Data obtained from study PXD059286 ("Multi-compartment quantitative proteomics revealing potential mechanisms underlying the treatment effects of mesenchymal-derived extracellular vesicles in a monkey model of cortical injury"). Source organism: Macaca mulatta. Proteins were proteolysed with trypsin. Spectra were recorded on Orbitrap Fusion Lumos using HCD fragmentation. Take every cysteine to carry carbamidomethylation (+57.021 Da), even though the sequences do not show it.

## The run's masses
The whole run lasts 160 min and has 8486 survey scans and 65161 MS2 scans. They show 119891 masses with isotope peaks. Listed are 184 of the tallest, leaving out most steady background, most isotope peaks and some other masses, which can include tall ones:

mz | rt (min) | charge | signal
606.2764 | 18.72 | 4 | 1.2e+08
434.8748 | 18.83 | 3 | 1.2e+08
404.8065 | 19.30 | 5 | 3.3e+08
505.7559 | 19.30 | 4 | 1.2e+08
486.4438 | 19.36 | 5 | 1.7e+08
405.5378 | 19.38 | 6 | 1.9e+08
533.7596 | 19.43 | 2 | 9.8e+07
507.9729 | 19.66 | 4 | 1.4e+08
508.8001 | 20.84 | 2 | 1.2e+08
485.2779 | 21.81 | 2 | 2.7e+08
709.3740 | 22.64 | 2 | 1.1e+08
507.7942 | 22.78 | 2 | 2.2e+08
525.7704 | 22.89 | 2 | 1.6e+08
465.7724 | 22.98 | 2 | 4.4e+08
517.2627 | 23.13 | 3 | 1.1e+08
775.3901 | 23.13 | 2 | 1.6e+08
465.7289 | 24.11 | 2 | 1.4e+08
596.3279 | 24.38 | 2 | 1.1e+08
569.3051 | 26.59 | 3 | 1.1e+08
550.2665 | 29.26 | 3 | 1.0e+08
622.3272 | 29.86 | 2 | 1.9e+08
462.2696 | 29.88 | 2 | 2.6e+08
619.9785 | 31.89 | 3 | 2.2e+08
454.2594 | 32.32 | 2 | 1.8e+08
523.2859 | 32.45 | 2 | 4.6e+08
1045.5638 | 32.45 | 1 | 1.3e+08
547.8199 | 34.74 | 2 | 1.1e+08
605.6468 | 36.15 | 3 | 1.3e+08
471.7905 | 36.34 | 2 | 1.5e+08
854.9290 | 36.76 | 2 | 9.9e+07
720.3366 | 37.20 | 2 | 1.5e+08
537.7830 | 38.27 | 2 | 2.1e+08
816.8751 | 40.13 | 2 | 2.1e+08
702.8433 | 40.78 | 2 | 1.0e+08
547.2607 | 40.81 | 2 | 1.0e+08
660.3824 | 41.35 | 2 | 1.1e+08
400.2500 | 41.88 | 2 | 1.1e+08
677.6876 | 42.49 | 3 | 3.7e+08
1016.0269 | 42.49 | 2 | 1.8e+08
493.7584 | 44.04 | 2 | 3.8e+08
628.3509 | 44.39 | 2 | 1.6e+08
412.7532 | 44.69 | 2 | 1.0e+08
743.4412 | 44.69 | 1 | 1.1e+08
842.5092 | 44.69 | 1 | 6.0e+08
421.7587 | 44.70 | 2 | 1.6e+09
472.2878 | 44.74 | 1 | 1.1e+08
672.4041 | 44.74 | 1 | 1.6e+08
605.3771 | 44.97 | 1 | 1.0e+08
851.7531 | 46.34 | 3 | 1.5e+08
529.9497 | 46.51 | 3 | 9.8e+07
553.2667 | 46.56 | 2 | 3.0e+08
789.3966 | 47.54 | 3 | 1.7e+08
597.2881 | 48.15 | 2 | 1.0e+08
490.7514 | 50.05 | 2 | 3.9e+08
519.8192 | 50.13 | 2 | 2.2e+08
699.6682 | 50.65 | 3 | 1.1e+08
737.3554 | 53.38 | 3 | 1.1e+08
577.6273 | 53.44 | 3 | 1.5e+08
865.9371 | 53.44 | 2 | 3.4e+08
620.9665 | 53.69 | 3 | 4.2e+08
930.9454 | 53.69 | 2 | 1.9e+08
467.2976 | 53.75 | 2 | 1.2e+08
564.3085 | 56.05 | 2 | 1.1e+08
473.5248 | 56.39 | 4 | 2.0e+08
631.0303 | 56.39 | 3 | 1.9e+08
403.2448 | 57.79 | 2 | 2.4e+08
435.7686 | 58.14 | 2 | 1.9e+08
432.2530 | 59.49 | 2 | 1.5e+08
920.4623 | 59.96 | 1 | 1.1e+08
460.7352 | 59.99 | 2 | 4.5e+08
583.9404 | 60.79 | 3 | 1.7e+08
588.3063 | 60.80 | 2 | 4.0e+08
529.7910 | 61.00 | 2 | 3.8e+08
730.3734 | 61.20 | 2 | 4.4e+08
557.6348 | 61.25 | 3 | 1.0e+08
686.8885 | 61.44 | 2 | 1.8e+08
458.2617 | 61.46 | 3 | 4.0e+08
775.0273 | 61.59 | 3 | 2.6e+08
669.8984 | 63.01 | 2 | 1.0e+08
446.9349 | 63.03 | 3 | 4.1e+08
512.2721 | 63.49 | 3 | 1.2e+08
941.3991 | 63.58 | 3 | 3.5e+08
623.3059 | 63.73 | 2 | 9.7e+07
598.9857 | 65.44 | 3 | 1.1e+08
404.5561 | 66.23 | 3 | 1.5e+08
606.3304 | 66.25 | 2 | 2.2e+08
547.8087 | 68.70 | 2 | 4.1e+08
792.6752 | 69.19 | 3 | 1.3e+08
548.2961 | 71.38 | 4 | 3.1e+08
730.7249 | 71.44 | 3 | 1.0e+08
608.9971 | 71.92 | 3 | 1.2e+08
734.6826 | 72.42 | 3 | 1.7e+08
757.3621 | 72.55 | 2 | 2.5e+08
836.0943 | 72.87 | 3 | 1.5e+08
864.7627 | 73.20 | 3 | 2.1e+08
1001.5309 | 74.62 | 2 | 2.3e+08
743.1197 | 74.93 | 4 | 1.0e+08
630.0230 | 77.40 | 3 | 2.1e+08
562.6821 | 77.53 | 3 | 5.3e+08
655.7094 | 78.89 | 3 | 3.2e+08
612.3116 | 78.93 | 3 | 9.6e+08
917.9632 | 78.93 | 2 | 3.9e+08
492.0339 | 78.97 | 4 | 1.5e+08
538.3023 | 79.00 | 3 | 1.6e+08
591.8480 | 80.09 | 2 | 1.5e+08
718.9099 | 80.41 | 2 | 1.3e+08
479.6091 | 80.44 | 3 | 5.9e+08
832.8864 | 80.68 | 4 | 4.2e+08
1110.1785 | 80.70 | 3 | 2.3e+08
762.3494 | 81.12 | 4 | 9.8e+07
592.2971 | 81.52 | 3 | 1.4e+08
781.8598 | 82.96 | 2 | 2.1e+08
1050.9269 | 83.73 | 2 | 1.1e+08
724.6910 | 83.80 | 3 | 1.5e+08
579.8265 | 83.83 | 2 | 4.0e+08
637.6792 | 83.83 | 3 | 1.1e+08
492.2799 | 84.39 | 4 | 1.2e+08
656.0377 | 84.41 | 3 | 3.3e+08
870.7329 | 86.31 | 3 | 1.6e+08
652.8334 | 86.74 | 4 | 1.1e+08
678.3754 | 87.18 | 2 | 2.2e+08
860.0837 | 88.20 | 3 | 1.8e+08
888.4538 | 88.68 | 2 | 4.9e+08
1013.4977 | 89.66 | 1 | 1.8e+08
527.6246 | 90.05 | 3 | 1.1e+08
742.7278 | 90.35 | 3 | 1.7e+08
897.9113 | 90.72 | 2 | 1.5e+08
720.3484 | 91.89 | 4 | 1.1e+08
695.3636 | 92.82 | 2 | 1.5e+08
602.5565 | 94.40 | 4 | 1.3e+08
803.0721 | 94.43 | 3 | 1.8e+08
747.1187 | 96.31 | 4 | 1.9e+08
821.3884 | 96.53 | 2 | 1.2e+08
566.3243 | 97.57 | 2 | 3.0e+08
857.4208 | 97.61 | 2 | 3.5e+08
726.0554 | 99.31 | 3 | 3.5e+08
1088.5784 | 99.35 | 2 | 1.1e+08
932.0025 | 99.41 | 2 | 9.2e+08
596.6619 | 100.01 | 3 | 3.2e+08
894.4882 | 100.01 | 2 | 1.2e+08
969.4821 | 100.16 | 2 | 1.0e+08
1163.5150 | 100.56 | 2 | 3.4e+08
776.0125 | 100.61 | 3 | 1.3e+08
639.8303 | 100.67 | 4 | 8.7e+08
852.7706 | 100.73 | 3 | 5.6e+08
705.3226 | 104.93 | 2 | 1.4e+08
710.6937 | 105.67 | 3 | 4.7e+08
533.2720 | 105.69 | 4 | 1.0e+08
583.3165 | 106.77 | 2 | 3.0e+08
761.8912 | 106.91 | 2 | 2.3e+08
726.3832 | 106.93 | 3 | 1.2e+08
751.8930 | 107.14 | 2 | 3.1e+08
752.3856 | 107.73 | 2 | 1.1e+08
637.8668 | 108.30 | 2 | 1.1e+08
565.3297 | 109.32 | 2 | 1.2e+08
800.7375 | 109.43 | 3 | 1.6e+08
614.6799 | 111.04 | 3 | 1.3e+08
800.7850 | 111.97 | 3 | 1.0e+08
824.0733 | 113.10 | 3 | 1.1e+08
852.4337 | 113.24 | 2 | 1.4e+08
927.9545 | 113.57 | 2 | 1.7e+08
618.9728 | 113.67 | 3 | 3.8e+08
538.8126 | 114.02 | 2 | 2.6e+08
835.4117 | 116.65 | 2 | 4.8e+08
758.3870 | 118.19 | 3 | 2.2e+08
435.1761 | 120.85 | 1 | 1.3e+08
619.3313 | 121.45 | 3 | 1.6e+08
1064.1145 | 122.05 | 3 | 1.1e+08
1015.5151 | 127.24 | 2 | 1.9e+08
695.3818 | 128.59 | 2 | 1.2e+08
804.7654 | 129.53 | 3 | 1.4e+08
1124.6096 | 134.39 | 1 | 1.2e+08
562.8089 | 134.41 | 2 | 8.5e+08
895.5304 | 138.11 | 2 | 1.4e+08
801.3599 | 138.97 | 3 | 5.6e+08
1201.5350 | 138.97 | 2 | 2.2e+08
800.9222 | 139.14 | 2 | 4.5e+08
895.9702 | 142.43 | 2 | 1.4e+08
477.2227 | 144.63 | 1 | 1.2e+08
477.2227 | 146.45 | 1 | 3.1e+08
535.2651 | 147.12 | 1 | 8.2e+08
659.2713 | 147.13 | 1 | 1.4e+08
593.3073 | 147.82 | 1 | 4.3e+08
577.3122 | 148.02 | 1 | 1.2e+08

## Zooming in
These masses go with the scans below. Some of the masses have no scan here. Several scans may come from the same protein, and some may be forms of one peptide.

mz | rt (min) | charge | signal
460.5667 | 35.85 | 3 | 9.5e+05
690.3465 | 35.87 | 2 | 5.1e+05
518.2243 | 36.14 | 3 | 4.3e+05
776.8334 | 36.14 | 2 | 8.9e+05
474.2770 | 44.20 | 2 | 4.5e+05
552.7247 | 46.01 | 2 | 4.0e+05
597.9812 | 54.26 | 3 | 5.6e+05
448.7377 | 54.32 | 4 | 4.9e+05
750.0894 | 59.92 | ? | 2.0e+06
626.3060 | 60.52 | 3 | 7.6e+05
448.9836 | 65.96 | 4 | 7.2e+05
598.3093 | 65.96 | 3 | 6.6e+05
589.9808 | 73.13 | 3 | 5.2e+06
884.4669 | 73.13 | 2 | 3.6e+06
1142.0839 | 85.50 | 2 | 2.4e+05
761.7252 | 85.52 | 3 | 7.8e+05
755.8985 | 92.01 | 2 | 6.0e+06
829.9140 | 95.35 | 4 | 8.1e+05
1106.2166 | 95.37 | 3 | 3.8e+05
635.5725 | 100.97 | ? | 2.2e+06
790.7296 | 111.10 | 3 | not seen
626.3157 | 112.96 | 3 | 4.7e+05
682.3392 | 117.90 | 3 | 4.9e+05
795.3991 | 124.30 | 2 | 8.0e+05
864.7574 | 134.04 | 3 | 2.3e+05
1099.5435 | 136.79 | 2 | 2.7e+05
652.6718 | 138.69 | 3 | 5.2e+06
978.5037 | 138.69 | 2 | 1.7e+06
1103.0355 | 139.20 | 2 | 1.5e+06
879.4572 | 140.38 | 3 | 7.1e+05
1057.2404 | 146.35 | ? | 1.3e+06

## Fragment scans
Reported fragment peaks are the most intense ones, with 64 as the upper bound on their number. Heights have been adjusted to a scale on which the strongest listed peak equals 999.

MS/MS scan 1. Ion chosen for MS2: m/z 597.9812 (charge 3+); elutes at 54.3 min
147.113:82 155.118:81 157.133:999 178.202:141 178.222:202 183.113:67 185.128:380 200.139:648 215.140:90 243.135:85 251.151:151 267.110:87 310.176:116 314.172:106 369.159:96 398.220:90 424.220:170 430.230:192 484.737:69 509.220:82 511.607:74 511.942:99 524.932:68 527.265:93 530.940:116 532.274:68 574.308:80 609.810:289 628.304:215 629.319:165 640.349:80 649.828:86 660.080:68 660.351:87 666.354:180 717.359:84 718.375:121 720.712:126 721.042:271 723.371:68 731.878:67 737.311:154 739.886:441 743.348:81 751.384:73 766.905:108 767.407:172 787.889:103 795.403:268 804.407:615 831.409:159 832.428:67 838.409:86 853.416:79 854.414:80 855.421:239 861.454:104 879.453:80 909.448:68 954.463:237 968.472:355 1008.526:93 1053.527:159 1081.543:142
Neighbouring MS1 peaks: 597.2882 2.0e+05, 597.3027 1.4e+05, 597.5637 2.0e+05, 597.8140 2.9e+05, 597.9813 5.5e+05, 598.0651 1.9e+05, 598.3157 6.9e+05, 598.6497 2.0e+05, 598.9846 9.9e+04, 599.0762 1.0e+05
Labelled peaks:
m/z 147.113: y1
m/z 157.133: a2
m/z 185.128: b2
m/z 215.140: internal LE-28
m/z 243.135: internal LE
m/z 251.151: internal LH
m/z 310.176: y2
m/z 314.172: b3
m/z 398.220: internal FLH
m/z 424.220: y3
m/z 484.737: y8^2+
m/z 527.265: internal EFLH
m/z 609.810: y10^2+
m/z 660.351: y5
m/z 666.354: y11^2+
m/z 717.359: y6
m/z 739.886: y12^2+
m/z 795.403: y13-18^2+
m/z 804.407: y13^2+
m/z 831.409: y7
m/z 968.472: y8
m/z 1081.543: y9
Best candidate: ALEFLHLHNGHVNYK
Posterior probability: 0.99
From: Phosphatidylinositol-glycan-specific phospholipase D (GPLD1, F7H5Q6)
Likely co-fragmented peptide: NILDRQDPPSVVVTSHQAPGEK/4 at m/z 597.56, with y4 430.230, y8 853.416, y9 954.463, y10 1053.527

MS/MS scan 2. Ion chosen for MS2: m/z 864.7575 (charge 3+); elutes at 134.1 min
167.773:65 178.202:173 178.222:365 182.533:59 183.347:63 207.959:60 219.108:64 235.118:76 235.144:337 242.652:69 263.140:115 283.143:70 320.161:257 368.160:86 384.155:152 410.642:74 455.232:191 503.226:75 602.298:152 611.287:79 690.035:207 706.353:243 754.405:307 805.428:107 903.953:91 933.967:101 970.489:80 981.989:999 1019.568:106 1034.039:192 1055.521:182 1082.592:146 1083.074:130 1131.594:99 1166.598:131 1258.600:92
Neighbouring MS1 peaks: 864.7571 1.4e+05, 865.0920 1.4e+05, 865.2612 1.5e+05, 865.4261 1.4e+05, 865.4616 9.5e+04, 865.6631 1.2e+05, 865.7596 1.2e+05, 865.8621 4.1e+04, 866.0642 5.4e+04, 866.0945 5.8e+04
Labelled peaks:
m/z 235.144: a2
m/z 263.140: b2
m/z 320.161: b3
m/z 368.160: internal GYF
m/z 384.155: internal YGY
m/z 706.353: y7
m/z 805.428: y8
m/z 981.989: y18^2+
m/z 1019.568: y10
m/z 1055.521: y19^2+
Best candidate: VYGYFPPNSQSWFTIVGDKAMGK
Posterior probability: 0.90
From: Phosphatidylinositol-glycan-specific phospholipase D (GPLD1, F7H5Q6)

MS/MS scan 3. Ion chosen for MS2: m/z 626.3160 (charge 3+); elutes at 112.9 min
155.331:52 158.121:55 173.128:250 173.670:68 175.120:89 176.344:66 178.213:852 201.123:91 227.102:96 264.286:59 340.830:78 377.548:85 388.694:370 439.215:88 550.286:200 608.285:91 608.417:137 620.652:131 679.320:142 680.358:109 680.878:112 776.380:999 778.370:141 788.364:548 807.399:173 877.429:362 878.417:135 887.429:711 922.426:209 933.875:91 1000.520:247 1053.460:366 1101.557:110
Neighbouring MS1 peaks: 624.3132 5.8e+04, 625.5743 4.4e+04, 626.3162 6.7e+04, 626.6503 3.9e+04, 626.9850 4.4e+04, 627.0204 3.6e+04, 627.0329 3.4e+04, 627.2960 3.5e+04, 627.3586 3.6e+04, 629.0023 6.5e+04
Labelled peaks:
m/z 175.120: y1
m/z 227.102: internal PE
m/z 388.694: y6^2+
m/z 439.215: y7^2+
m/z 550.286: y4
m/z 679.320: y5
m/z 776.380: y6
m/z 788.364: b6
m/z 877.429: y7
m/z 887.429: b7
m/z 1000.520: b8
m/z 1101.557: b9
Best candidate: MREIEEVLTPEMLMR
Posterior probability: 0.99
From: Serpin family A member 4 (SERPINA4, A0A5F7ZU91)

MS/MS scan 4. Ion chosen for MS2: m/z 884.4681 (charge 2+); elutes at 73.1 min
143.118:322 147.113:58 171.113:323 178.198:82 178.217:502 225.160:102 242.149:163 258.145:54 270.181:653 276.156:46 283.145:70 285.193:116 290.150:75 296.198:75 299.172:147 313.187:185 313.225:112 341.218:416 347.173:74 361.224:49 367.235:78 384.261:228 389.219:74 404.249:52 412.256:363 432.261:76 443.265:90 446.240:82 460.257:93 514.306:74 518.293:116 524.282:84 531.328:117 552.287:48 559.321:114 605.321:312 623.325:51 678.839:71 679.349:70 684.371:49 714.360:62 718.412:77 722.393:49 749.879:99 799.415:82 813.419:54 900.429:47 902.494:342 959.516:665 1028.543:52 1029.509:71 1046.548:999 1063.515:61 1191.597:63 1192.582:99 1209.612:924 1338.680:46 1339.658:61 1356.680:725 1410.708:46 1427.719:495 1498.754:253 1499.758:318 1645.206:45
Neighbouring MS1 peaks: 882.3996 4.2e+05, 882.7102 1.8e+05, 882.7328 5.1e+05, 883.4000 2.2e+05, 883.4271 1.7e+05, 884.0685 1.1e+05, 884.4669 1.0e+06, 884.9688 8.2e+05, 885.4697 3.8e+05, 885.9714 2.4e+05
Labelled peaks:
m/z 143.118: a2
m/z 147.113: y1
m/z 171.113: b2
m/z 242.149: internal VAA
m/z 258.145: y2-18
m/z 270.181: b3
m/z 276.156: y2
m/z 290.150: internal AAF
m/z 313.225: a4
m/z 341.218: b4
m/z 384.261: a5
m/z 389.219: internal VAAF
m/z 404.249: y3
m/z 412.256: b5
m/z 518.293: y4
m/z 531.328: a6
m/z 559.321: b6
m/z 605.321: y5
m/z 678.839: y12^2+
m/z 714.360: y13^2+
m/z 718.412: y6
m/z 722.393: b7
m/z 749.879: y14^2+
m/z 799.415: y15^2+
m/z 902.494: y8
m/z 959.516: y9
m/z 1028.543: y10-18
m/z 1029.509: y10-17
m/z 1046.548: y10
m/z 1191.597: y11-18
m/z 1192.582: y11-17
m/z 1209.612: y11
m/z 1338.680: y12-18
m/z 1339.658: y12-17
m/z 1356.680: y12
m/z 1427.719: y13
m/z 1498.754: y14
m/z 1499.758: y14 isotope
Best candidate: GIVAAFYSGPSLSNKEK
Posterior probability: 0.99
From: Phosphatidylinositol-glycan-specific phospholipase D (GPLD1, F7H5Q6)

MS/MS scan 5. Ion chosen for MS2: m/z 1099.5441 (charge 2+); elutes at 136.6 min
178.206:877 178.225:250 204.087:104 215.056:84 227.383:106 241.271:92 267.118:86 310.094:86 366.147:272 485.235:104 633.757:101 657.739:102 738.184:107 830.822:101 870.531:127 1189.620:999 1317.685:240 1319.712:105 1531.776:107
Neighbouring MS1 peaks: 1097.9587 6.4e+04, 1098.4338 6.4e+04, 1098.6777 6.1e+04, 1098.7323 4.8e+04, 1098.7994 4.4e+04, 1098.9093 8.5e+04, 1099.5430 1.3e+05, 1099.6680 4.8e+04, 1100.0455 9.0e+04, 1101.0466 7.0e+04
Labelled peaks:
m/z 267.118: a2
m/z 366.147: b3
m/z 1189.620: y11
m/z 1317.685: y12
m/z 1531.776: y14
Best candidate: MYALTSDVQPPLLSTFSGDR
Posterior probability: 0.60
From: Phosphatidylinositol-glycan-specific phospholipase D (GPLD1, F7H5Q6), if the peptide is right

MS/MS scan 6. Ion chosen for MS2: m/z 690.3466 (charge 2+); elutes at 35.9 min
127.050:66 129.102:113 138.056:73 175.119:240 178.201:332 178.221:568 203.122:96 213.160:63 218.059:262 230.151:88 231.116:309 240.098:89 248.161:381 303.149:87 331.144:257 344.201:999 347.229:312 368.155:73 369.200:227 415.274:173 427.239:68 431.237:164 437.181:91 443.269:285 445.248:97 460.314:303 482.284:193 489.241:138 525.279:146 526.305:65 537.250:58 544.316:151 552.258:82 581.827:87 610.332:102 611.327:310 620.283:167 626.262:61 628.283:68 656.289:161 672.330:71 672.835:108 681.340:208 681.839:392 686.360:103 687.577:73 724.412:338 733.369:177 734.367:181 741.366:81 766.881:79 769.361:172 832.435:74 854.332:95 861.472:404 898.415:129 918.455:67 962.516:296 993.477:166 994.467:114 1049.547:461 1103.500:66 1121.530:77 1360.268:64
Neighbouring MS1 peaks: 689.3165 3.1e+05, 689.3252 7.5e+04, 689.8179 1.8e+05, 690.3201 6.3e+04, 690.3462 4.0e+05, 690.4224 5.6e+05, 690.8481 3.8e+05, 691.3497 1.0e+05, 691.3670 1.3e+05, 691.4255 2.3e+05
Labelled peaks:
m/z 175.119: y1
m/z 218.059: b2
m/z 303.149: a3
m/z 331.144: b3
m/z 369.200: y3
m/z 431.237: y7^2+
m/z 482.284: y4
m/z 525.279: y9^2+
m/z 581.827: y10^2+
m/z 610.332: y11^2+
m/z 611.327: y5
m/z 656.289: b6
m/z 681.340: parent-18^2+
m/z 681.839: parent-17^2+
m/z 724.412: y6
m/z 769.361: b7
m/z 861.472: y7
m/z 898.415: b8
m/z 962.516: y8
m/z 993.477: b9-18
m/z 1049.547: y9
Best candidate: CGLSTHIEIGHR
Posterior probability: 0.99
From: Phosphatidylinositol-glycan-specific phospholipase D (GPLD1, F7H5Q6)

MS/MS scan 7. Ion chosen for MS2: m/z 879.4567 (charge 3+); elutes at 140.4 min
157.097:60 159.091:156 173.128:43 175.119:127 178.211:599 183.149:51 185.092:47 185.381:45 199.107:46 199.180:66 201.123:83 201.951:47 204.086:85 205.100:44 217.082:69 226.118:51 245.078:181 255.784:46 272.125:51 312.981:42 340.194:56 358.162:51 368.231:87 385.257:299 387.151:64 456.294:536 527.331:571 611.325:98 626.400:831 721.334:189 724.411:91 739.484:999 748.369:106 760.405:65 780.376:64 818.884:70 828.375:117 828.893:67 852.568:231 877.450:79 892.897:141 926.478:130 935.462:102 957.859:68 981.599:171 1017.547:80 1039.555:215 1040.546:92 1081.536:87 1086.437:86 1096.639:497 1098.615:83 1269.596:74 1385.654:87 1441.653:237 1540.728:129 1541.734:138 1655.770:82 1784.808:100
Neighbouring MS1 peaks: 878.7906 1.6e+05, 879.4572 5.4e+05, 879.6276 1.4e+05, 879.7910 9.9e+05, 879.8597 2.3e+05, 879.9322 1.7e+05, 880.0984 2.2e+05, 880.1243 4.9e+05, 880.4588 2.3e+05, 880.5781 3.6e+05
Labelled peaks:
m/z 157.097: internal GV
m/z 173.128: internal LS-28
m/z 175.119: y1
m/z 201.123: internal LS
m/z 205.100: b2
m/z 217.082: internal DE-28
m/z 245.078: internal DE
m/z 272.125: internal DGV
m/z 358.162: internal DEI
m/z 368.231: y3-17
m/z 385.257: y3
m/z 387.151: internal DDGV
m/z 456.294: y4
m/z 527.331: y5
m/z 611.325: b6
m/z 626.400: y6
m/z 721.334: b14^2+
m/z 724.411: b7
m/z 739.484: y7
m/z 828.375: b16^2+
m/z 852.568: y8
m/z 892.897: b17^2+
m/z 926.478: b9
m/z 981.599: y9
m/z 1039.555: b10
m/z 1096.639: y10
m/z 1269.596: b12
m/z 1441.653: b14
m/z 1540.728: b15
m/z 1541.734: b15 isotope
m/z 1655.770: b16
m/z 1784.808: b17
Best candidate: FGGVLHLSDLDDDGVDEIIVAAPLR
Posterior probability: 0.99
From: Phosphatidylinositol-glycan-specific phospholipase D (GPLD1, F7H5Q6)

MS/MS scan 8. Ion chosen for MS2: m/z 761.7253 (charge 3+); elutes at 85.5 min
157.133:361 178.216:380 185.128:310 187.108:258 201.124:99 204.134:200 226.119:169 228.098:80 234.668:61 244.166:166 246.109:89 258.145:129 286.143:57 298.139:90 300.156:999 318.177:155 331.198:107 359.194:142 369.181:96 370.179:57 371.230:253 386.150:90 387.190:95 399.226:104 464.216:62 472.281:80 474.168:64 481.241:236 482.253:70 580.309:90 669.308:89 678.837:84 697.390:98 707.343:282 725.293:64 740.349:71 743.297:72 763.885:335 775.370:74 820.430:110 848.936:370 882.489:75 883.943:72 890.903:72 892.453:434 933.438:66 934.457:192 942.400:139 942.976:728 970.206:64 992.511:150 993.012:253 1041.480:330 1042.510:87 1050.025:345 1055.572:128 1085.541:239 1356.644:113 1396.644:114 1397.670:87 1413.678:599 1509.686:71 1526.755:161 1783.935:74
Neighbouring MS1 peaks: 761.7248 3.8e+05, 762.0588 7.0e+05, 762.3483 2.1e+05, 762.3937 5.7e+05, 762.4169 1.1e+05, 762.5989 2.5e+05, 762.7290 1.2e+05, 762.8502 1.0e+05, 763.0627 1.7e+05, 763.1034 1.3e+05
Labelled peaks:
m/z 157.133: a2
m/z 185.128: b2
m/z 187.108: y2-17
m/z 201.124: internal VT
m/z 204.134: y2
m/z 228.098: internal TSG-18
m/z 246.109: internal TSG
m/z 258.145: internal SGL
m/z 300.156: b3
m/z 318.177: y3
m/z 359.194: internal TSGL
m/z 371.230: a4
m/z 387.190: internal ADVT
m/z 399.226: b4
m/z 464.216: y4-17
m/z 481.241: y4
m/z 580.309: y5
m/z 678.837: y12^2+
m/z 707.343: y13^2+
m/z 763.885: y14^2+
m/z 820.430: y15^2+
m/z 848.936: y16^2+
m/z 883.943: y17-17^2+
m/z 892.453: y17^2+
m/z 934.457: y18-17^2+
m/z 942.976: y18^2+
m/z 992.511: y19^2+
m/z 993.012: y19^2+ isotope
m/z 1050.025: y20^2+
m/z 1055.572: y9
m/z 1085.541: y21^2+
m/z 1356.644: y12
m/z 1396.644: y13-17
m/z 1413.678: y13
m/z 1526.755: y14
Best candidate: IADVTSGLIGGEDGRVYVYNGK
Posterior probability: 0.99
From: Phosphatidylinositol-glycan-specific phospholipase D (GPLD1, F7H5Q6)

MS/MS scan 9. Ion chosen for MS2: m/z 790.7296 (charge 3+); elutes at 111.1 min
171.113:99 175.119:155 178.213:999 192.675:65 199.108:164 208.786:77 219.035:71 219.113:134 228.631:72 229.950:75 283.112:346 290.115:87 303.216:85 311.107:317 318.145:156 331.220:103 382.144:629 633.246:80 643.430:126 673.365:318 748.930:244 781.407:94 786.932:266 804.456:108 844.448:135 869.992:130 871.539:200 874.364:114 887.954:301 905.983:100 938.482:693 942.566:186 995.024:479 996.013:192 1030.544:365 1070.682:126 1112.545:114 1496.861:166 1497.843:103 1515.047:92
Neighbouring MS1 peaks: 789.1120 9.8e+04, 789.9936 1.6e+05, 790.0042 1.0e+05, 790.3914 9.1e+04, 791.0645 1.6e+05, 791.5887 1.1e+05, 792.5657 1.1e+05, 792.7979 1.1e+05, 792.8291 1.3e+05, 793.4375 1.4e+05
Labelled peaks:
m/z 175.119: y1
m/z 283.112: a2
m/z 311.107: b2
m/z 318.145: b3-64
m/z 331.220: y2
m/z 382.144: b3
m/z 673.365: y12^2+
m/z 786.932: y14^2+
m/z 844.448: y15^2+
m/z 887.954: y16^2+
m/z 938.482: y17^2+
m/z 995.024: y18^2+
m/z 1030.544: y19^2+
Best candidate: M(ox)YALTSDVQPPLLSTFSGDRR
Posterior probability: 0.90
From: Phosphatidylinositol-glycan-specific phospholipase D (GPLD1, F7H5Q6)

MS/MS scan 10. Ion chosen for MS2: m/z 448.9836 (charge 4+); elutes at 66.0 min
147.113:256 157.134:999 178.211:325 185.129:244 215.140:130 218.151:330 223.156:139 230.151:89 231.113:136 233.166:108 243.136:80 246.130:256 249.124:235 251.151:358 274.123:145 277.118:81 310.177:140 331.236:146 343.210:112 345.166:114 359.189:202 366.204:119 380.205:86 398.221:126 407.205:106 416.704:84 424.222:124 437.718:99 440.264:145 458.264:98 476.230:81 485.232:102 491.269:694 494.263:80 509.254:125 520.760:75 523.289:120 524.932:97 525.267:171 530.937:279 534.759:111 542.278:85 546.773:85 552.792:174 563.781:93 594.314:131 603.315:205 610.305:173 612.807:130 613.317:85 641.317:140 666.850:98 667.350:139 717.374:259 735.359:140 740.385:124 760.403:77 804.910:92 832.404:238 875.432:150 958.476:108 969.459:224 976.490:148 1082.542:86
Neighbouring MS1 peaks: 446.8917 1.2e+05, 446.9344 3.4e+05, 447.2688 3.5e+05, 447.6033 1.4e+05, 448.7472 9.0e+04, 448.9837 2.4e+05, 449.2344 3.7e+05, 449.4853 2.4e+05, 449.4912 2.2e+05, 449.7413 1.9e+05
Relative to scan 1, this peptide measures about 0.98 Da heavier. Shared peaks include scan 1's b2, y1, y2, y3 and y6. Shifted by that mass, divided by the ion's charge: that scan's y7 to 832.404, y8 to 969.459, y8^2+ to 485.232, y9 to 1082.542, y10^2+ to 610.305.
Labelled peaks:
m/z 147.113: y1
m/z 157.134: a2
m/z 185.129: b2
m/z 310.177: y2
m/z 359.189: y6^2+
m/z 398.221: internal FLH
m/z 407.205: y10^3+
m/z 416.704: y7^2+
m/z 424.222: y3
m/z 485.232: y8^2+
m/z 523.289: y4
m/z 610.305: y10^2+
m/z 666.850: y11^2+
m/z 667.350: y11^2+ isotope
m/z 717.374: y6
m/z 740.385: y12^2+
m/z 804.910: y13^2+
m/z 832.404: y7
m/z 969.459: y8
m/z 1082.542: y9
Best candidate: ALEFLHLHN(deam)GHVNYK
Posterior probability: 0.99
From: Phosphatidylinositol-glycan-specific phospholipase D (GPLD1, F7H5Q6)

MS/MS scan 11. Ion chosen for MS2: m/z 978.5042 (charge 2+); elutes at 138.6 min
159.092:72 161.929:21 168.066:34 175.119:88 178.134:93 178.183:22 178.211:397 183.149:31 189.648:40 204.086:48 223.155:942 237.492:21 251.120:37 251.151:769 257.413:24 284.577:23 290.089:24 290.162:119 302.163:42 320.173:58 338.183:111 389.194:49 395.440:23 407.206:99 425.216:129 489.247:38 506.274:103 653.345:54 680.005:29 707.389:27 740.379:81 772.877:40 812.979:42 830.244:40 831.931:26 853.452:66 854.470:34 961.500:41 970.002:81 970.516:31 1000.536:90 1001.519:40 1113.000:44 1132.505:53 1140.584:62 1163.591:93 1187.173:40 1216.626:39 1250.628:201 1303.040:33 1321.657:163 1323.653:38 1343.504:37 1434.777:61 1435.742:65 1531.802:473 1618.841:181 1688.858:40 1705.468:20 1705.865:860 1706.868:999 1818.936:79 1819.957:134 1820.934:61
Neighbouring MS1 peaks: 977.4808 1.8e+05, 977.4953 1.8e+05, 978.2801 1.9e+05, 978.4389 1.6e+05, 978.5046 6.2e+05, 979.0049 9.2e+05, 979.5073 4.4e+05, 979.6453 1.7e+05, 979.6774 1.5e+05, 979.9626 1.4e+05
Labelled peaks:
m/z 175.119: y1
m/z 223.155: a2
m/z 251.151: b2
m/z 320.173: b3-18
m/z 338.183: b3
m/z 407.206: b4-18
m/z 425.216: b4
m/z 489.247: y4-17
m/z 506.274: y4
m/z 653.345: y5
m/z 740.379: y6
m/z 853.452: y7
m/z 970.002: parent-17^2+
m/z 1000.536: y8
m/z 1163.591: y9
m/z 1216.626: b11
m/z 1250.628: y10
m/z 1321.657: y11
m/z 1531.802: y13
m/z 1618.841: y14
m/z 1688.858: y15-17
m/z 1705.865: y15
m/z 1706.868: y15 isotope
m/z 1818.936: y16
Best candidate: HISSPLASYFLSFPYAR
Posterior probability: 0.99
From: Phosphatidylinositol-glycan-specific phospholipase D (GPLD1, F7H5Q6)

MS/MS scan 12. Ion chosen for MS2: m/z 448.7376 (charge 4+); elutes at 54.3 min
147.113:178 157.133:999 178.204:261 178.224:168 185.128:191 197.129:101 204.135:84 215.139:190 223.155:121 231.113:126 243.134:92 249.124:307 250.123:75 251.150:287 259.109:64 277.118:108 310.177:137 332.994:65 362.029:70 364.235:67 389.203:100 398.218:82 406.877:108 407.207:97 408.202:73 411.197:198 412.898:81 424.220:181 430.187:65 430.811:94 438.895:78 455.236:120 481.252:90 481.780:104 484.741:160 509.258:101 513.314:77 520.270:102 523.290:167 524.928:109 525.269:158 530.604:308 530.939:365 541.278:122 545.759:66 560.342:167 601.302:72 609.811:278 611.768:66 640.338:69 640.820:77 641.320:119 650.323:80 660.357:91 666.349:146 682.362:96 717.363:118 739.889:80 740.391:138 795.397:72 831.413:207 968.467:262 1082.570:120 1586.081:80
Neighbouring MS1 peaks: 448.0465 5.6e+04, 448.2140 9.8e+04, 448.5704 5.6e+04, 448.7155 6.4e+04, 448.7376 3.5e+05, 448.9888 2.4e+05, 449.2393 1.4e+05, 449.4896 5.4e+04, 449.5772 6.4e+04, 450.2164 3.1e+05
The same neutral mass as scan 1, at another charge and at about the same time. The peaks in common include that scan's y5, y6, y7, y8, y8^2+, y10^2+, y11^2+ and y12^2+.
Labelled peaks:
m/z 147.113: y1
m/z 157.133: a2
m/z 185.128: b2
m/z 310.177: y2
m/z 364.235: internal LHL
m/z 398.218: internal FLH
m/z 406.877: y10^3+
m/z 408.202: internal NGHV
m/z 424.220: y3
m/z 484.741: y8^2+
m/z 523.290: y4
m/z 541.278: y9^2+
m/z 601.302: y10-17^2+
m/z 609.811: y10^2+
m/z 660.357: y5
m/z 666.349: y11^2+
m/z 717.363: y6
m/z 739.889: y12^2+
m/z 740.391: y12^2+ isotope
m/z 795.397: y13-18^2+
m/z 831.413: y7
m/z 968.467: y8
Best candidate: ALEFLHLHNGHVNYK
Posterior probability: 0.99
From: Phosphatidylinositol-glycan-specific phospholipase D (GPLD1, F7H5Q6)

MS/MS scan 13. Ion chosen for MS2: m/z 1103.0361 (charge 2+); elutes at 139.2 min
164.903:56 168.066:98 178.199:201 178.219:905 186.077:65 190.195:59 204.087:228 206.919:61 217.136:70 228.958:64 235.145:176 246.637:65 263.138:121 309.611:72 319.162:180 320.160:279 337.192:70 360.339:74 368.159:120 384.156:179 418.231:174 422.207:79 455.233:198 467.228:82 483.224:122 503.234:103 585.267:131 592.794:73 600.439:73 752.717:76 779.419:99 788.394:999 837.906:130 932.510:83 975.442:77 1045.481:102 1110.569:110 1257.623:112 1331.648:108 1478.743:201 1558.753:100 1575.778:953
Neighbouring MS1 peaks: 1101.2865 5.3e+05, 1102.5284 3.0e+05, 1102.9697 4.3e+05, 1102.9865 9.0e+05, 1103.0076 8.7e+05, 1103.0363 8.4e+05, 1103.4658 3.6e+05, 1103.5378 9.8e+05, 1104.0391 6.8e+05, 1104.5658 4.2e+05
Relative to scan 2, this peptide measures about 387.19 Da lighter. Shared peaks include that scan's b2 and b3. Moved by the same mass, divided by the ion's charge: scan 2's y7 to 319.162 (y3 here), y8 to 418.231 (y4 here), y18^2+ to 788.394 (y14^2+ here).
Labelled peaks:
m/z 235.145: a2
m/z 263.138: b2
m/z 319.162: y3
m/z 320.160: b3
m/z 368.159: internal GYF
m/z 384.156: internal YGY
m/z 418.231: y4
m/z 483.224: b4
m/z 788.394: y14^2+
m/z 1478.743: y13
m/z 1558.753: y14-17
m/z 1575.778: y14
Best candidate: VYGYFPPNSQSWFTIVGDK
Posterior probability: 0.90
From: Phosphatidylinositol-glycan-specific phospholipase D (GPLD1, F7H5Q6)

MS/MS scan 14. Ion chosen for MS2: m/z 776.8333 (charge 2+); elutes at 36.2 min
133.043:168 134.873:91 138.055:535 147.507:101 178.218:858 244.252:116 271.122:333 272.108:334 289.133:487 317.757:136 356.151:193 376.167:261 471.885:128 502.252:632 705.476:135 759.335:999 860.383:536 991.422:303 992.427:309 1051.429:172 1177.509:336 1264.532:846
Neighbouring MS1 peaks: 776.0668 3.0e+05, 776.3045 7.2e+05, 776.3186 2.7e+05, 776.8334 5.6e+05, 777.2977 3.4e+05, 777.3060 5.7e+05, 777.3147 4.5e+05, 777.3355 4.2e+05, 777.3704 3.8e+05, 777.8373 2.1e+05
Labelled peaks:
m/z 133.043: a1
m/z 271.122: b2-18
m/z 272.108: b2-17
m/z 289.133: b2
m/z 376.167: b3
m/z 502.252: y4
m/z 759.335: y6
m/z 860.383: y7
m/z 991.422: y8
m/z 992.427: y8 isotope
m/z 1051.429: b8
m/z 1177.509: y9
m/z 1264.532: y10
Best candidate: CKSWMTPCPEEK
Posterior probability: 0.99
From: Phosphatidylinositol-glycan-specific phospholipase D (GPLD1, F7H5Q6)

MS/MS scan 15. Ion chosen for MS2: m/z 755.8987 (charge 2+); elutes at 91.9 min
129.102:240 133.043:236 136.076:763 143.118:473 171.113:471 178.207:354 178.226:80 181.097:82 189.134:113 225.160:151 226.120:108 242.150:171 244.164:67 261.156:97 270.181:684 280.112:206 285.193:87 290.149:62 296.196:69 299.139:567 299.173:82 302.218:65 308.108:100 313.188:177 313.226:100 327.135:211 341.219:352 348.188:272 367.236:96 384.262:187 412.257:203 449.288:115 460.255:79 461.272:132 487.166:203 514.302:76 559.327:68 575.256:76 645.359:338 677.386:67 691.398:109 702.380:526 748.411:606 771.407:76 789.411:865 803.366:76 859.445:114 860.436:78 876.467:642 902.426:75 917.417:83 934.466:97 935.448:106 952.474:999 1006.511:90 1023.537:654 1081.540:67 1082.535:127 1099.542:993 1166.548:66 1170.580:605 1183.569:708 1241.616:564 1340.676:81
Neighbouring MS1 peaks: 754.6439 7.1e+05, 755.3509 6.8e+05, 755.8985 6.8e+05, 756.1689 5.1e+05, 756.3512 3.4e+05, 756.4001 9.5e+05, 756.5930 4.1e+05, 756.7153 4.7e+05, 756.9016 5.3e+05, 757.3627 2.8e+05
Relative to scan 4, the neutral mass is about 257.14 Da lighter. Recurring here: scan 4's b2, b3, b4, b5 and b6. Moved by the same mass: that scan's y4 to 261.156 (y2 here), y5 to 348.188 (y3 here), y6 to 461.272 (y4 here), y8 to 645.359 (y6 here), y9 to 702.380 (y7 here).
Labelled peaks:
m/z 129.102: y1-18
m/z 136.076: immonium Y
m/z 143.118: a2
m/z 171.113: b2
m/z 242.150: internal VAA
m/z 261.156: y2
m/z 270.181: b3
m/z 290.149: internal AAF
m/z 313.226: a4
m/z 341.219: b4
m/z 348.188: y3
m/z 384.262: a5
m/z 412.257: b5
m/z 461.272: y4
m/z 559.327: b6
m/z 645.359: y6
m/z 702.380: y7
m/z 771.407: y8-18
m/z 789.411: y8
m/z 934.466: y9-18
m/z 935.448: y9-17
m/z 952.474: y9
m/z 1081.540: y10-18
m/z 1099.542: y10
m/z 1170.580: y11
m/z 1241.616: y12
m/z 1340.676: y13
Best candidate: GIVAAFYSGPSLSNK
Posterior probability: 0.99
From: Phosphatidylinositol-glycan-specific phospholipase D (GPLD1, F7H5Q6)

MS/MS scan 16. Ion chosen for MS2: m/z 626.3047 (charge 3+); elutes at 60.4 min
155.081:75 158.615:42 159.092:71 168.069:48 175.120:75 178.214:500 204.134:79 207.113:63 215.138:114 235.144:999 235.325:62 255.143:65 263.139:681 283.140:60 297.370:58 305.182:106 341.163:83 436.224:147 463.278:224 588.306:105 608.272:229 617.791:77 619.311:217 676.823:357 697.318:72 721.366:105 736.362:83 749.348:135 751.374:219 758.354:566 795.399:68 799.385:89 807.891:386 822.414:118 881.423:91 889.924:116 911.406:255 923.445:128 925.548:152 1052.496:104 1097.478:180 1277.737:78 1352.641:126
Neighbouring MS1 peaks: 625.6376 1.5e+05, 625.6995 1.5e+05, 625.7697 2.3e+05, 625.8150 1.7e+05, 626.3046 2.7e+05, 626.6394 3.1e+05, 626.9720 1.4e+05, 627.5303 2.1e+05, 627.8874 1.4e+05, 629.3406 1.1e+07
Labelled peaks:
m/z 204.134: y2
m/z 215.138: internal TL
m/z 235.144: a2
m/z 263.139: b2
m/z 305.182: y3
m/z 436.224: y4
m/z 608.272: y6
m/z 619.311: y12^2+
m/z 676.823: y13^2+
m/z 697.318: b6
m/z 721.366: y7
m/z 749.348: y14-18^2+
m/z 758.354: y14^2+
m/z 799.385: y15-17^2+
m/z 807.891: y15^2+
m/z 822.414: y8
m/z 923.445: y9
m/z 1052.496: y10
m/z 1352.641: y13
Best candidate: VYVYN(deam)GKETTLGDMTGK
Posterior probability: 0.99
From: Phosphatidylinositol-glycan-specific phospholipase D (GPLD1, F7H5Q6)

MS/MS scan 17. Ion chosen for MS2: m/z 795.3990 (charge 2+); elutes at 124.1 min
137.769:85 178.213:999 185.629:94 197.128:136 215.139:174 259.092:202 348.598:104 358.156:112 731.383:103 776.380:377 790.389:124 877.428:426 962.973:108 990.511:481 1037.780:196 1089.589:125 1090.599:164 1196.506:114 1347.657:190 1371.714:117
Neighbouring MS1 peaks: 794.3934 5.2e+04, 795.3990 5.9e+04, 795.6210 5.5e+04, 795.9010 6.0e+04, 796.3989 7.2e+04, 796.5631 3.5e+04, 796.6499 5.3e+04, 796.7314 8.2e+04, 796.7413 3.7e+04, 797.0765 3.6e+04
Labelled peaks:
m/z 215.139: a2
m/z 776.380: y6
m/z 877.428: y7
m/z 990.511: y8
m/z 1089.589: y9
m/z 1090.599: y9 isotope
m/z 1347.657: y11
Best candidate: EIEEVLTPEMLMR
Posterior probability: 0.90
From: Serpin family A member 4 (SERPINA4, A0A5F7ZU91)

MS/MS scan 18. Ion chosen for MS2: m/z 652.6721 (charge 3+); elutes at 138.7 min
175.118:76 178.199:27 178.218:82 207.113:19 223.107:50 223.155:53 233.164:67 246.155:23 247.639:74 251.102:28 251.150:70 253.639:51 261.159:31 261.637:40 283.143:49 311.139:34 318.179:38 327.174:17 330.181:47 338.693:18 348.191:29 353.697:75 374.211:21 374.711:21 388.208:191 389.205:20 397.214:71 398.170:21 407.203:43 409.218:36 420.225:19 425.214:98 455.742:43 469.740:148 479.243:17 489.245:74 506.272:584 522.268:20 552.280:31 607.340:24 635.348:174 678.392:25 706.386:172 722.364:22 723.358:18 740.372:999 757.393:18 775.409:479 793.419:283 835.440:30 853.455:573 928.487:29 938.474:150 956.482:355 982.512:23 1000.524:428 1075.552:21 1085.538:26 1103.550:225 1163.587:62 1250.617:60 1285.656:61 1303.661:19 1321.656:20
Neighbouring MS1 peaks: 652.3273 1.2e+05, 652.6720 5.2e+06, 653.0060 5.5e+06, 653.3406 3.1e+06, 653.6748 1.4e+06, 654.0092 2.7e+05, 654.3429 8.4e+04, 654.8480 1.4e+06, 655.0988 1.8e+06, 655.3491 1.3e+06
The same neutral mass as scan 11, in a different charge state and at about the same time. The peaks in common include that scan's y1, y4, y6, y7, y8, y9, y10 and y11.
Labelled peaks:
m/z 175.118: y1
m/z 223.107: internal SY-28
m/z 223.155: a2
m/z 233.164: internal FL-28
m/z 246.155: y2
m/z 251.102: internal SY
m/z 251.150: b2
m/z 253.639: y4^2+
m/z 261.159: internal FL
m/z 261.637: b5^2+
m/z 283.143: internal YF-28
m/z 311.139: internal YF
m/z 318.179: b6^2+
m/z 327.174: y5^2+
m/z 330.181: internal FLS-18
m/z 348.191: internal FLS
m/z 353.697: b7^2+
m/z 388.208: b8-18^2+
m/z 397.214: b8^2+
m/z 398.170: internal SYF
m/z 407.203: b4-18
m/z 409.218: y3
m/z 425.214: b4
m/z 469.740: b9-18^2+
m/z 489.245: y4-17
m/z 506.272: y4
m/z 522.268: b5
m/z 552.280: b10^2+
m/z 635.348: b6
m/z 678.392: a7
m/z 706.386: b7
m/z 722.364: y6-18
m/z 740.372: y6
m/z 757.393: y13-18^2+
m/z 775.409: b8-18
m/z 793.419: b8
m/z 835.440: y7-18
m/z 853.455: y7
m/z 928.487: a9
m/z 938.474: b9-18
m/z 956.482: b9
m/z 982.512: y8-18
m/z 1000.524: y8
m/z 1075.552: a10
m/z 1085.538: b10-18
m/z 1103.550: b10
m/z 1163.587: y9
m/z 1250.617: y10
m/z 1285.656: b12-18
m/z 1303.661: b12
m/z 1321.656: y11
Best candidate: HISSPLASYFLSFPYAR
Posterior probability: 0.99
From: Phosphatidylinositol-glycan-specific phospholipase D (GPLD1, F7H5Q6)

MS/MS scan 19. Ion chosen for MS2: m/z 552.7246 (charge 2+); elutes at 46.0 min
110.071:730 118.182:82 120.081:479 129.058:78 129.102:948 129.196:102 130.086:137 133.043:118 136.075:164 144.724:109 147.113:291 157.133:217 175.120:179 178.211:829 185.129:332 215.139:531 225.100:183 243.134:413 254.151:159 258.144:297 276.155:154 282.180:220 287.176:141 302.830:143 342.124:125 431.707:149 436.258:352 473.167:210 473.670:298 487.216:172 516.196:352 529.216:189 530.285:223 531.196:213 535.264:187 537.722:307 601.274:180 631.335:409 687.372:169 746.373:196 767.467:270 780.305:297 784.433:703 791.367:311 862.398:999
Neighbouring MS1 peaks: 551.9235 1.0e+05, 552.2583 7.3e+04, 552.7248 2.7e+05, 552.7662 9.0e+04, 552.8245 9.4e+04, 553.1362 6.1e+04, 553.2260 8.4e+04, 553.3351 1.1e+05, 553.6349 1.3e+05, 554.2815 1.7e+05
Labelled peaks: no ion series assigned
Best candidate: unassigned

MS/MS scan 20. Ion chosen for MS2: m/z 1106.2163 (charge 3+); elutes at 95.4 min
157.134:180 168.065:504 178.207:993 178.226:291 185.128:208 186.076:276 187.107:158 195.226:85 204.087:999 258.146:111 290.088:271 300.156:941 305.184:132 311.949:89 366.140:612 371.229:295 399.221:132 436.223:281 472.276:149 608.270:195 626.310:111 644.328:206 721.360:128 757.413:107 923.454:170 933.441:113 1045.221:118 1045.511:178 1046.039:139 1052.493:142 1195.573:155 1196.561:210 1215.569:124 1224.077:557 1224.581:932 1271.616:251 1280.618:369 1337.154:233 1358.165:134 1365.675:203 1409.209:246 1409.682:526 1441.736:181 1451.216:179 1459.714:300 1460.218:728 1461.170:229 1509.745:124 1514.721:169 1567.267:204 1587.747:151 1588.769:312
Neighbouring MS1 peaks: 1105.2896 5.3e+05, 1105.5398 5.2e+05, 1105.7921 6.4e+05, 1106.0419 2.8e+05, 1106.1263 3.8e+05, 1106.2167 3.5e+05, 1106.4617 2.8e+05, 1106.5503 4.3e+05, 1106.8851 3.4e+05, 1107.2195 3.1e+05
Against scan 8, the neutral mass is about 1033.47 Da heavier. The peaks in common include scan 8's b2, b3 and b4. Moved by the same mass, divided by the ion's charge: scan 8's y4 to 1514.721 (y14 here), y12^2+ to 1195.573 (y22^2+ here), y13^2+ to 1224.077 (y23^2+ here), y14^2+ to 1280.618 (y24^2+ here), y15^2+ to 1337.154 (y25^2+ here).
Labelled peaks:
m/z 157.134: a2
m/z 185.128: b2
m/z 187.107: y2-17
m/z 258.146: internal KE
m/z 300.156: b3
m/z 305.184: y3
m/z 371.229: a4
m/z 399.221: b4
m/z 436.223: y4
m/z 608.270: y6
m/z 626.310: b7-18
m/z 644.328: b7
m/z 721.360: y7
m/z 757.413: b8
m/z 923.454: y9
m/z 1052.493: y10
m/z 1195.573: y22^2+
m/z 1215.569: y23-17^2+
m/z 1224.077: y23^2+
m/z 1224.581: y23^2+ isotope
m/z 1271.616: y24-18^2+
m/z 1280.618: y24^2+
m/z 1337.154: y25^2+
m/z 1365.675: y26^2+
m/z 1409.209: y27^2+
m/z 1441.736: b15
m/z 1451.216: y28-17^2+
m/z 1459.714: y28^2+
m/z 1460.218: y28^2+ isotope
m/z 1514.721: y14
Best candidate: IADVTSGLIGGEDGRVYVYNGKETTLGDMTGK
Posterior probability: 0.99
From: Phosphatidylinositol-glycan-specific phospholipase D (GPLD1, F7H5Q6)

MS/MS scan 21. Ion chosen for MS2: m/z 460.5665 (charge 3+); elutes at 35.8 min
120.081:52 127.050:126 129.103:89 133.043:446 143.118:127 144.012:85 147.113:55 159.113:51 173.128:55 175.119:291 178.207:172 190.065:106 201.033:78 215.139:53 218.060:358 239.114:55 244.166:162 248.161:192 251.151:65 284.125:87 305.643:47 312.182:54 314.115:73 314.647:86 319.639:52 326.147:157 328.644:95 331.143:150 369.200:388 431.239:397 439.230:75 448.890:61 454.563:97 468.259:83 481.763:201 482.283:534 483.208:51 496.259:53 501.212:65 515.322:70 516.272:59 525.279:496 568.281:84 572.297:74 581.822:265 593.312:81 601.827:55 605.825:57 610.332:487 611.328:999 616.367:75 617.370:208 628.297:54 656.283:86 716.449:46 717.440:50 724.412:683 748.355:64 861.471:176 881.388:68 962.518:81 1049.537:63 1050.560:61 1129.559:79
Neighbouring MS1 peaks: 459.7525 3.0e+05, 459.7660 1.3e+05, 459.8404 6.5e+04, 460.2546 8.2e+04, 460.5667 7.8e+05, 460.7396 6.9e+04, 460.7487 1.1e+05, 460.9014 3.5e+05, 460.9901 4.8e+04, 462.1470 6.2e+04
The same neutral mass as scan 6, at another charge and at about the same time. Shared peaks include scan 6's y5, y6, y7, y7^2+, y8, y9^2+, y10^2+ and y11^2+.
Labelled peaks:
m/z 133.043: a1
m/z 175.119: y1
m/z 190.065: a2
m/z 218.060: b2
m/z 239.114: internal TH
m/z 251.151: internal HI
m/z 312.182: y2
m/z 319.639: b6-18^2+
m/z 326.147: internal STH
m/z 328.644: b6^2+
m/z 331.143: b3
m/z 369.200: y3
m/z 431.239: y7^2+
m/z 439.230: internal LSTH
m/z 454.563: parent-18^3+
m/z 481.763: y8^2+
m/z 482.283: y4
m/z 501.212: b5-18
m/z 516.272: y9-18^2+
m/z 525.279: y9^2+
m/z 581.822: y10^2+
m/z 593.312: y5-18
m/z 610.332: y11^2+
m/z 611.328: y5
m/z 656.283: b6
m/z 724.412: y6
m/z 861.471: y7
m/z 962.518: y8
Best candidate: CGLSTHIEIGHR
Posterior probability: 0.99
From: Phosphatidylinositol-glycan-specific phospholipase D (GPLD1, F7H5Q6)

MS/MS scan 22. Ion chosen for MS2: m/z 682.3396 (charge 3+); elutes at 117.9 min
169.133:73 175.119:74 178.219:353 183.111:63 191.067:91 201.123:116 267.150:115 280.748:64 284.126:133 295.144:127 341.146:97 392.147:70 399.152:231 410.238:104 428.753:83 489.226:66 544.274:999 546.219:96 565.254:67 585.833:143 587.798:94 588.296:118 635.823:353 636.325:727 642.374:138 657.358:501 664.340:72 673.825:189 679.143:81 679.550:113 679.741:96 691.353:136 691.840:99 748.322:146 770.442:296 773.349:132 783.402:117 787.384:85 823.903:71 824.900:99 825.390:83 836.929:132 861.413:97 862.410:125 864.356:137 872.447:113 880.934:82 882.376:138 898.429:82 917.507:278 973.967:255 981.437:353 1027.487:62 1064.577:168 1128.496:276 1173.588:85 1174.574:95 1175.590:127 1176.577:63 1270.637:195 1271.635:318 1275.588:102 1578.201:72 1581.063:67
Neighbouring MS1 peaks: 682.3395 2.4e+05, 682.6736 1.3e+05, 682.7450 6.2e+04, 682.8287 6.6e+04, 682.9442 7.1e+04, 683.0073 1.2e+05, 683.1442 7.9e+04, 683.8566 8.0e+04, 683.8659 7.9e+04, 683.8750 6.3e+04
Labelled peaks:
m/z 341.146: internal PNE
m/z 544.274: y5
m/z 657.358: y6
m/z 770.442: y7
m/z 864.356: b8-18
m/z 882.376: b8
m/z 917.507: y8
m/z 981.437: b9
m/z 1064.577: y9
m/z 1128.496: b10
m/z 1275.588: b11
Best candidate: MDYKGDATVFFILPNEGK
Posterior probability: 0.90
From: Serpin family A member 4 (SERPINA4, A0A5F7ZU91)

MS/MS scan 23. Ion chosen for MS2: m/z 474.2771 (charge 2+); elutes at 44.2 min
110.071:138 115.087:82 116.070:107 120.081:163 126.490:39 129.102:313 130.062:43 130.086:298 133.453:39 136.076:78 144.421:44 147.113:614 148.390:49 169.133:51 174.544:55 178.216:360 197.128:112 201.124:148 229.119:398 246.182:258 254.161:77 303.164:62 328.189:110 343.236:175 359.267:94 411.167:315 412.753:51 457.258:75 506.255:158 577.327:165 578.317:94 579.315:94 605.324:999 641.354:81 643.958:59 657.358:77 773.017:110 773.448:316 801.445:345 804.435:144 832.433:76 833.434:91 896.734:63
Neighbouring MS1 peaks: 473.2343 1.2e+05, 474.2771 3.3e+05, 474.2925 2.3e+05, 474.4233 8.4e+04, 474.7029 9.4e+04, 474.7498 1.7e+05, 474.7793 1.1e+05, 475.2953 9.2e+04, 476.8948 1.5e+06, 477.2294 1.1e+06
Labelled peaks:
m/z 129.102: y1-18
m/z 130.086: y1-17
m/z 136.076: immonium Y
m/z 147.113: y1
m/z 169.133: internal VP-28
m/z 197.128: internal VP
m/z 246.182: y2
m/z 303.164: b4^2+
m/z 343.236: y3
m/z 506.255: b3
m/z 577.327: a4
m/z 605.324: b4
m/z 773.448: a6
m/z 801.445: b6
Best candidate: RWYVPVK
Posterior probability: 0.85
From: Phosphatidylinositol-glycan-specific phospholipase D (GPLD1, F7H5Q6)

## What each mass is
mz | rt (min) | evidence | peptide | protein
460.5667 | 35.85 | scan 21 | CGLSTHIEIGHR | GPLD1
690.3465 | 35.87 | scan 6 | CGLSTHIEIGHR | GPLD1
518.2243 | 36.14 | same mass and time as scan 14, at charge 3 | CKSWMTPCPEEK | GPLD1
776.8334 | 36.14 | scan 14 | CKSWMTPCPEEK | GPLD1
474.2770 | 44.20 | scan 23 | RWYVPVK | GPLD1
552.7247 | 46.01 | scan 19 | unlabelled | -
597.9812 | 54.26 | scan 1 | ALEFLHLHNGHVNYK | GPLD1
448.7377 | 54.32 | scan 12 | ALEFLHLHNGHVNYK | GPLD1
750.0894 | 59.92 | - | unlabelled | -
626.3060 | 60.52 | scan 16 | VYVYN(deam)GKETTLGDMTGK | GPLD1
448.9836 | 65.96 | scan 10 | ALEFLHLHN(deam)GHVNYK | GPLD1
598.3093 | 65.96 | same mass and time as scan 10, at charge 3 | ALEFLHLHN(deam)GHVNYK | GPLD1
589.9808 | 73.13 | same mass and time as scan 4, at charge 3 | GIVAAFYSGPSLSNKEK | GPLD1
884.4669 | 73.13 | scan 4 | GIVAAFYSGPSLSNKEK | GPLD1
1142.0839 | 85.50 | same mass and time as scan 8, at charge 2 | IADVTSGLIGGEDGRVYVYNGK | GPLD1
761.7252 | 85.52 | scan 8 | IADVTSGLIGGEDGRVYVYNGK | GPLD1
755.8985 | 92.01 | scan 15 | GIVAAFYSGPSLSNK | GPLD1
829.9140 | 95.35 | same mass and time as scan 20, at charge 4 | IADVTSGLIGGEDGRVYVYNGKETTLGDMTGK | GPLD1
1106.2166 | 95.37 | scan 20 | IADVTSGLIGGEDGRVYVYNGKETTLGDMTGK | GPLD1
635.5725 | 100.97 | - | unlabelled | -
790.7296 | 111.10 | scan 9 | M(ox)YALTSDVQPPLLSTFSGDRR | GPLD1
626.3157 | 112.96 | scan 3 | MREIEEVLTPEMLMR | SERPINA4
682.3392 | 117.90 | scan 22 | MDYKGDATVFFILPNEGK | SERPINA4
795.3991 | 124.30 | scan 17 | EIEEVLTPEMLMR | SERPINA4
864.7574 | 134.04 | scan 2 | VYGYFPPNSQSWFTIVGDKAMGK | GPLD1
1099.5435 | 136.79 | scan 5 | MYALTSDVQPPLLSTFSGDR (uncertain) | GPLD1, if the peptide is right
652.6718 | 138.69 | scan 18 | HISSPLASYFLSFPYAR | GPLD1
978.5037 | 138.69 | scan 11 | HISSPLASYFLSFPYAR | GPLD1
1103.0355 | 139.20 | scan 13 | VYGYFPPNSQSWFTIVGDK | GPLD1
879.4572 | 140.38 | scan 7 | FGGVLHLSDLDDDGVDEIIVAAPLR | GPLD1
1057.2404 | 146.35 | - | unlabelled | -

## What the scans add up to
- Scans 1, 2, 4, 6, 7, 8, 9, 10, 11, 12, 13, 14, 15, 16, 18, 20, 21 and 23: 14 peptides of Phosphatidylinositol-glycan-specific phospholipase D (GPLD1, F7H5Q6). These scans cover residues 31-57, 188-194, 371-387, 552-568, 631-653, 701-721 and 725-793 of its 847 residues. Scan 5 may belong here too.
- Scans 3, 17 and 22: 3 peptides of Serpin family A member 4 (SERPINA4, A0A5F7ZU91). These scans cover residues 268-300 of its 427 residues.